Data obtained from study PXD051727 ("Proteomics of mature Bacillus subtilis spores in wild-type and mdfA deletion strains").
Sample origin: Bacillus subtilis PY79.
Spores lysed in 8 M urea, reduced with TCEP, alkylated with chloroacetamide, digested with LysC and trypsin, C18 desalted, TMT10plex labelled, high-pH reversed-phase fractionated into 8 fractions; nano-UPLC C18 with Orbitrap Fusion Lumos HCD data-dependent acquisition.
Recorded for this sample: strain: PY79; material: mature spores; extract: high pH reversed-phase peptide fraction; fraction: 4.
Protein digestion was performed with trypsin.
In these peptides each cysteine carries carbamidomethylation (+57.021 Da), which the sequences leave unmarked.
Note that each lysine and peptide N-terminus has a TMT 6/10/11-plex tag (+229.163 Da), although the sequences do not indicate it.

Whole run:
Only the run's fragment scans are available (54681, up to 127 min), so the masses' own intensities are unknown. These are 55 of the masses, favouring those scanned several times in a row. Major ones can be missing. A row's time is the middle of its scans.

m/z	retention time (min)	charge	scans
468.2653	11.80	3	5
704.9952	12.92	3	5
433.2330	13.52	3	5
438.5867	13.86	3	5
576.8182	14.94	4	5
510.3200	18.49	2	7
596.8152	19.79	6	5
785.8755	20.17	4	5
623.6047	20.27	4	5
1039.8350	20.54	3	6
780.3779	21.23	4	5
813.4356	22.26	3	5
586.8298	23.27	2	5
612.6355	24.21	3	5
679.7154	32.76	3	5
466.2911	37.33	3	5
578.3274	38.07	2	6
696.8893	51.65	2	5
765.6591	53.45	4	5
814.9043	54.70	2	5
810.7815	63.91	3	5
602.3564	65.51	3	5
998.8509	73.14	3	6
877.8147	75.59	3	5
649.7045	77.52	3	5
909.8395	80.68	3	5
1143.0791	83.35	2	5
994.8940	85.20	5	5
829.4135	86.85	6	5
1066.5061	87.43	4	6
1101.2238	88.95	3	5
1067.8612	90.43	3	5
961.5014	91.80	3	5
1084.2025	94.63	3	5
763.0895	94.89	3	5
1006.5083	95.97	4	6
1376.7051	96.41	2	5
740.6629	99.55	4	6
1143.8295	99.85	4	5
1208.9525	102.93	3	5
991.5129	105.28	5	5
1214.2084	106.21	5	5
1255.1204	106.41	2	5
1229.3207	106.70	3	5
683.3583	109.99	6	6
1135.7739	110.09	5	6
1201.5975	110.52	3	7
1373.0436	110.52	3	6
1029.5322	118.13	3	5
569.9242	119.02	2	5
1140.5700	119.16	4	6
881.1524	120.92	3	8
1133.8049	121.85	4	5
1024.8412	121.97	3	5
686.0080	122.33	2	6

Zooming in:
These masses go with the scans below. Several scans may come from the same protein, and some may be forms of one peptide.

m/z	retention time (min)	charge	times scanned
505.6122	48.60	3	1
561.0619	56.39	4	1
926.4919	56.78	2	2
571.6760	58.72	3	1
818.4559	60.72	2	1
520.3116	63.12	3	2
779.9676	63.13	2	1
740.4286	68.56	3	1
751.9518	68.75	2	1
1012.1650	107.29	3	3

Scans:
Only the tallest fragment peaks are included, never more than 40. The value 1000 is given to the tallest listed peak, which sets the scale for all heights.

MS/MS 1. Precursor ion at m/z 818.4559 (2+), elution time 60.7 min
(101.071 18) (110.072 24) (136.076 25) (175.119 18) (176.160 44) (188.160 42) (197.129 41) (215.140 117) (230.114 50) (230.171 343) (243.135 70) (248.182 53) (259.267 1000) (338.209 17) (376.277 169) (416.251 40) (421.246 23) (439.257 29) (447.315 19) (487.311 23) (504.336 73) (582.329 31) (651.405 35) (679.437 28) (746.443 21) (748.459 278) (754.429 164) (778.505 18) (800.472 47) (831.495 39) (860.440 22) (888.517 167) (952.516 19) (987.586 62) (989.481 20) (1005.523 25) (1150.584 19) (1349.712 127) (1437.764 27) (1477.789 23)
Candidate: WVTEDELSAK, highly likely
Protein: Uncharacterized protein YdhK (ydhK, O05503)
Matched peaks: 230.171 = cleaved tag, 376.277 = y1, 416.251 = b1, 447.315 = y2, 860.440 = b5, 989.481 = b6

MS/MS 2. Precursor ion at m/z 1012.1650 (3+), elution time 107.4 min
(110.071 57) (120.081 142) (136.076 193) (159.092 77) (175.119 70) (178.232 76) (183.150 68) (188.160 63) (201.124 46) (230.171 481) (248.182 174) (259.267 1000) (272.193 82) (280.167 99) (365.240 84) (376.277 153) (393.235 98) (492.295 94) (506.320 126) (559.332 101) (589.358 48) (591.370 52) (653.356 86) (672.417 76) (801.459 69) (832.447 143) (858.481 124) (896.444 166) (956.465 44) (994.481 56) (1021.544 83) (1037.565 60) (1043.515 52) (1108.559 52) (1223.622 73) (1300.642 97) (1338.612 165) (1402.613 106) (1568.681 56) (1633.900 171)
Candidate: no reliable match

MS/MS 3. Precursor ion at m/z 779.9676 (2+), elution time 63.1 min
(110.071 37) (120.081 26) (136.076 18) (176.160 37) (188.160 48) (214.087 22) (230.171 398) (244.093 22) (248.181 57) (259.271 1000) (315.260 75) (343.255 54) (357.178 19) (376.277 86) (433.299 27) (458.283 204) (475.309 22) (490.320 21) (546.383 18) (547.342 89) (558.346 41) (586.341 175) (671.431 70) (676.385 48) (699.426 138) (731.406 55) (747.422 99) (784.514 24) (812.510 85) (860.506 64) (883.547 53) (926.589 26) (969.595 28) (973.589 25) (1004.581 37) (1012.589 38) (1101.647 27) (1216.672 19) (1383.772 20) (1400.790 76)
Candidate: IDQLIAEGNK, almost certain
Protein: UPF0053 protein YhdP (yhdP, O07585)
Matched peaks: 230.171 = cleaved tag, 315.260 = a1, 343.255 = b1, 357.178 = DQL internal, 376.277 = y1, 458.283 = b2, 490.320 = y2, 547.342 = y3, 558.346 = a3, 586.341 = b3, 671.431 = a4, 676.385 = y4, 699.426 = b4, 747.422 = y5, 784.514 = a5, 812.510 = b5, 860.506 = y6, 883.547 = b6, 973.589 = y7, 1012.589 = b7, 1101.647 = y8, 1216.672 = y9

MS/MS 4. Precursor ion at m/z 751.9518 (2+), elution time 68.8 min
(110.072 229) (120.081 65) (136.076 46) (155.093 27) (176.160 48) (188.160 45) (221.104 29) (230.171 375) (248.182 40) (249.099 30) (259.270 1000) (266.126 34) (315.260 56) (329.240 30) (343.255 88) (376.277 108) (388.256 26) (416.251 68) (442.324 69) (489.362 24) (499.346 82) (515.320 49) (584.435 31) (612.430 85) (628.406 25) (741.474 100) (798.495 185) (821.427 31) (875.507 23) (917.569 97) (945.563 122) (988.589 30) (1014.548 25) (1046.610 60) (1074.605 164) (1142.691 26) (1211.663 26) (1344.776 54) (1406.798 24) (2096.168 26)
Candidate: WVIQEEIK, highly likely
Protein: Uncharacterized protein YdhK (ydhK, O05503)
Matched peaks: 230.171 = cleaved tag, 376.277 = y1, 388.256 = a1, 416.251 = b1, 489.362 = y2, 515.320 = b2, 628.406 = b3, 875.507 = y5, 988.589 = y6, 1014.548 = b6

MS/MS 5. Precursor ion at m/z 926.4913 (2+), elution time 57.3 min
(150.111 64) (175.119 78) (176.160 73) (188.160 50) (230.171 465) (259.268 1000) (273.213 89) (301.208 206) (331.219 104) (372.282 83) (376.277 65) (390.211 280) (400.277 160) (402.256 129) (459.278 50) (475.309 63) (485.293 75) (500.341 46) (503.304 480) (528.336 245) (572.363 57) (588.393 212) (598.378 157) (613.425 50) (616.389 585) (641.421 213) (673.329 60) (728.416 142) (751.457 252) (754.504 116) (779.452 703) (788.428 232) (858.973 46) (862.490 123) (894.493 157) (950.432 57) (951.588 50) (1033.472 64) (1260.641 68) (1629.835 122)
Candidate: AVQLLM(ox)NYPADSAGR with an M+1 precursor, almost certain
Protein: Magnesium transporter MgtE (mgtE, O34442)
Matched peaks: 175.119 = y1, 230.171 = cleaved tag, 273.213 = a1, 301.208 = b1, 372.282 = a2, 390.211 = y4, 400.277 = b2, 500.341 = a3, 528.336 = b3, 613.425 = a4, 641.421 = b4, 673.329 = y7, 754.504 = b5, 950.432 = y9, 951.588 = b7-CH4SO, 1033.472 = y10-CH4SO

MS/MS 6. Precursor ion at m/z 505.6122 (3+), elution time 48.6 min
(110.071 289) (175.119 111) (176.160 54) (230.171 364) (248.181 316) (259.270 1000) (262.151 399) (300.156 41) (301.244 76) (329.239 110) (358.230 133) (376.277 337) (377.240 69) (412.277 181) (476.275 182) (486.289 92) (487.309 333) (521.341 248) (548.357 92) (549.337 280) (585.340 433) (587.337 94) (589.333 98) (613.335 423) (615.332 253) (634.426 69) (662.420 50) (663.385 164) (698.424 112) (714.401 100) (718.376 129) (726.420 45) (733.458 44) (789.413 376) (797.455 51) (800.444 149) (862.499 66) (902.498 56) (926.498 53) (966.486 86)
Candidate: VM(ox)HIAEVLN(deam)SR, almost certain
Protein: Lactate utilization protein A (lutA, O07020)
Matched peaks: 110.071 = imm H, 175.119 = y1, 230.171 = cleaved tag, 262.151 = y2, 300.156 = AEV internal, 301.244 = a1, 329.239 = b1, 412.277 = b2-CH4SO, 476.275 = b2, 549.337 = b3-CH4SO, 585.340 = a3, 589.333 = y5, 613.335 = b3, 662.420 = b4-CH4SO, 698.424 = a4, 718.376 = y6, 726.420 = b4, 733.458 = b5-CH4SO, 789.413 = y7, 797.455 = b5, 862.499 = b6-CH4SO, 902.498 = y8, 926.498 = b6

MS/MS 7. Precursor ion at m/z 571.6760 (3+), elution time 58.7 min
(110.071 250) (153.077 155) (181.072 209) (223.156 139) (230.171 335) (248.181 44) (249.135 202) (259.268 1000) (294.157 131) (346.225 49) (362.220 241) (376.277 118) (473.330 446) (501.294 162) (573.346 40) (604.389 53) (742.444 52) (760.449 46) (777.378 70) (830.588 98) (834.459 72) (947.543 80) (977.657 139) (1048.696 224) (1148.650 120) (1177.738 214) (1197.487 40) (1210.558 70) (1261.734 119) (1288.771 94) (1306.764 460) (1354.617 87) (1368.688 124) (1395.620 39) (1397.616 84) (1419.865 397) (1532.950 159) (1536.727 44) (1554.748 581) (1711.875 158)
Candidate: no peptide assigned

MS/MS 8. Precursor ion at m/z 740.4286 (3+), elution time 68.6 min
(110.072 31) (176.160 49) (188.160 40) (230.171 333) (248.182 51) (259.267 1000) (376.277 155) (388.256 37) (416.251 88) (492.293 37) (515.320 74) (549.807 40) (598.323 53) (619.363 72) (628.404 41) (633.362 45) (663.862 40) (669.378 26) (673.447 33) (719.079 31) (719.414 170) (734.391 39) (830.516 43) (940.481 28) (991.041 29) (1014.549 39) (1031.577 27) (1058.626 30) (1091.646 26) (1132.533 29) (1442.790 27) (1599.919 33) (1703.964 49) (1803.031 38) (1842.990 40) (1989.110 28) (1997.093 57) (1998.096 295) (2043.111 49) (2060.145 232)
Candidate: WVIQEEIKDAGDK with an M+1 precursor, almost certain
Protein: Uncharacterized protein YdhK (ydhK, O05503)
Matched peaks: 230.171 = cleaved tag, 376.277 = y1, 388.256 = a1, 416.251 = b1, 515.320 = b2, 619.363 = y4, 628.404 = b3, 734.391 = y5, 1014.549 = b6, 1091.646 = y6, 1599.919 = b9, 1703.964 = y11, 1803.031 = y12, 1842.990 = b12

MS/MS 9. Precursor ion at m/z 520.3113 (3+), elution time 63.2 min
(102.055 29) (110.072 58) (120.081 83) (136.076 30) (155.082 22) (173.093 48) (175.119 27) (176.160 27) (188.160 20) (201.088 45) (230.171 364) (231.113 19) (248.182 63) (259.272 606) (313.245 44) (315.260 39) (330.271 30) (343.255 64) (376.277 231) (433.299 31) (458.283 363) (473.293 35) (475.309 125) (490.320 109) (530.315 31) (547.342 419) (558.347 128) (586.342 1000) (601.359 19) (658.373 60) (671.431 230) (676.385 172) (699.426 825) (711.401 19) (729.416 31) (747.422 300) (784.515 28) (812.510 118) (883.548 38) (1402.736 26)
Same neutral mass as scan 3, in a different charge state and at about the same time. The peaks in common include that scan's b4, b5, b6, y1, y2, y3, y4 and y5.
Candidate: IDQLIAEGNK, almost certain
Protein: UPF0053 protein YhdP (yhdP, O07585)
Matched peaks: 102.055 = imm E, 173.093 = AE-CO internal, 201.088 = AE internal, 230.171 = cleaved tag, 315.260 = a1, 343.255 = b1, 376.277 = y1, 458.283 = b2, 473.293 = y2-NH3, 490.320 = y2, 530.315 = y3-NH3, 547.342 = y3, 558.347 = a3, 586.342 = b3, 658.373 = y4-H2O, 671.431 = a4, 676.385 = y4, 699.426 = b4, 729.416 = y5-H2O, 747.422 = y5, 784.515 = a5, 812.510 = b5, 883.548 = b6

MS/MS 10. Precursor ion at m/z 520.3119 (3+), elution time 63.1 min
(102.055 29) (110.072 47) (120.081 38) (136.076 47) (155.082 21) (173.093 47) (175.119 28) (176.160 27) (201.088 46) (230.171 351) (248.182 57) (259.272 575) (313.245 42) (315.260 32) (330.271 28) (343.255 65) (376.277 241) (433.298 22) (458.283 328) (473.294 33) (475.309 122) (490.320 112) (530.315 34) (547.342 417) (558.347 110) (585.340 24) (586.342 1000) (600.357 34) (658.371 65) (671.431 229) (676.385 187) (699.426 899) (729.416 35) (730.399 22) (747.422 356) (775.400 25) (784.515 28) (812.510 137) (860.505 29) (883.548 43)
The same precursor as scan 9 and at about the same time. Recurring here: scan 9's b4, b5, b6, y1, y2, y3, y4 and y5.
Candidate: IDQLIAEGNK, almost certain
Protein: UPF0053 protein YhdP (yhdP, O07585)
Matched peaks: 102.055 = imm E, 173.093 = AE-CO internal, 201.088 = AE internal, 230.171 = cleaved tag, 315.260 = a1, 343.255 = b1, 376.277 = y1, 458.283 = b2, 473.294 = y2-NH3, 490.320 = y2, 530.315 = y3-NH3, 547.342 = y3, 558.347 = a3, 586.342 = b3, 658.371 = y4-H2O, 671.431 = a4, 676.385 = y4, 699.426 = b4, 729.416 = y5-H2O, 730.399 = y5-NH3, 747.422 = y5, 784.515 = a5, 812.510 = b5, 860.505 = y6, 883.548 = b6

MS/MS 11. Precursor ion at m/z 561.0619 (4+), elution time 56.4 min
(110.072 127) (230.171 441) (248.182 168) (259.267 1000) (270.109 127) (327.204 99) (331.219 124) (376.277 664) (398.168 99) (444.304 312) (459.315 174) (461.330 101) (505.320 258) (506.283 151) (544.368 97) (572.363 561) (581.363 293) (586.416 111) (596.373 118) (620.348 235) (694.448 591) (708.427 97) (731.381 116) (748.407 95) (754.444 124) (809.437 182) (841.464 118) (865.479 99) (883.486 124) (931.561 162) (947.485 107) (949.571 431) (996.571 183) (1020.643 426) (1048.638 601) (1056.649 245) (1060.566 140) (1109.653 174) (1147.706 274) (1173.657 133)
Candidate: TLQPGDQVILEASHM(ox)K, highly likely
Protein: Uncharacterized protein YdhK (ydhK, O05503)
Matched peaks: 110.072 = imm H, 230.171 = cleaved tag, 270.109 = PGD internal, 331.219 = b1, 376.277 = y1, 398.168 = QPGD internal, 444.304 = b2, 459.315 = y2-CH4SO, 506.283 = y2-NH3, 544.368 = a3, 572.363 = b3, 596.373 = y3-CH4SO, 708.427 = b5-H2O, 754.444 = y5-CH4SO, 841.464 = b6, 883.486 = y6-CH4SO, 947.485 = y6, 996.571 = y7-CH4SO, 1060.566 = y7, 1109.653 = y8-CH4SO, 1173.657 = y8
Likely interfering peptide: LTHLPTGVVVSCQDEK, charge 4, m/z 561.06; its peaks: 505.320 = y2, 581.363 = b3, 620.348 = y3, 694.448 = b4, 748.407 = y4, 949.571 = b7, 1048.638 = b8, 1147.706 = b9

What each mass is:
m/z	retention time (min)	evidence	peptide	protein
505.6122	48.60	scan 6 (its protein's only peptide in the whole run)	VM(ox)HIAEVLN(deam)SR	lutA (rests on one peptide)
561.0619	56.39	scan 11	TLQPGDQVILEASHM(ox)K	ydhK
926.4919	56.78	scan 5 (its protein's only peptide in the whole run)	AVQLLM(ox)NYPADSAGR with an M+1 precursor	mgtE (rests on one peptide)
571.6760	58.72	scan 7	not assigned	-
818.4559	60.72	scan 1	WVTEDELSAK	ydhK
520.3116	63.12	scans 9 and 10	IDQLIAEGNK	yhdP
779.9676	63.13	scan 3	IDQLIAEGNK	yhdP
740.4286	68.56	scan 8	WVIQEEIKDAGDK with an M+1 precursor	ydhK
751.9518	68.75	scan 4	WVIQEEIK	ydhK
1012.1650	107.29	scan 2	not assigned	-

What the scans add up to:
- Scans 1, 4, 8 and 11: 4 peptides of Uncharacterized protein YdhK (ydhK, O05503). These scans cover residues 132-160 and 196-205 of its 205 residues.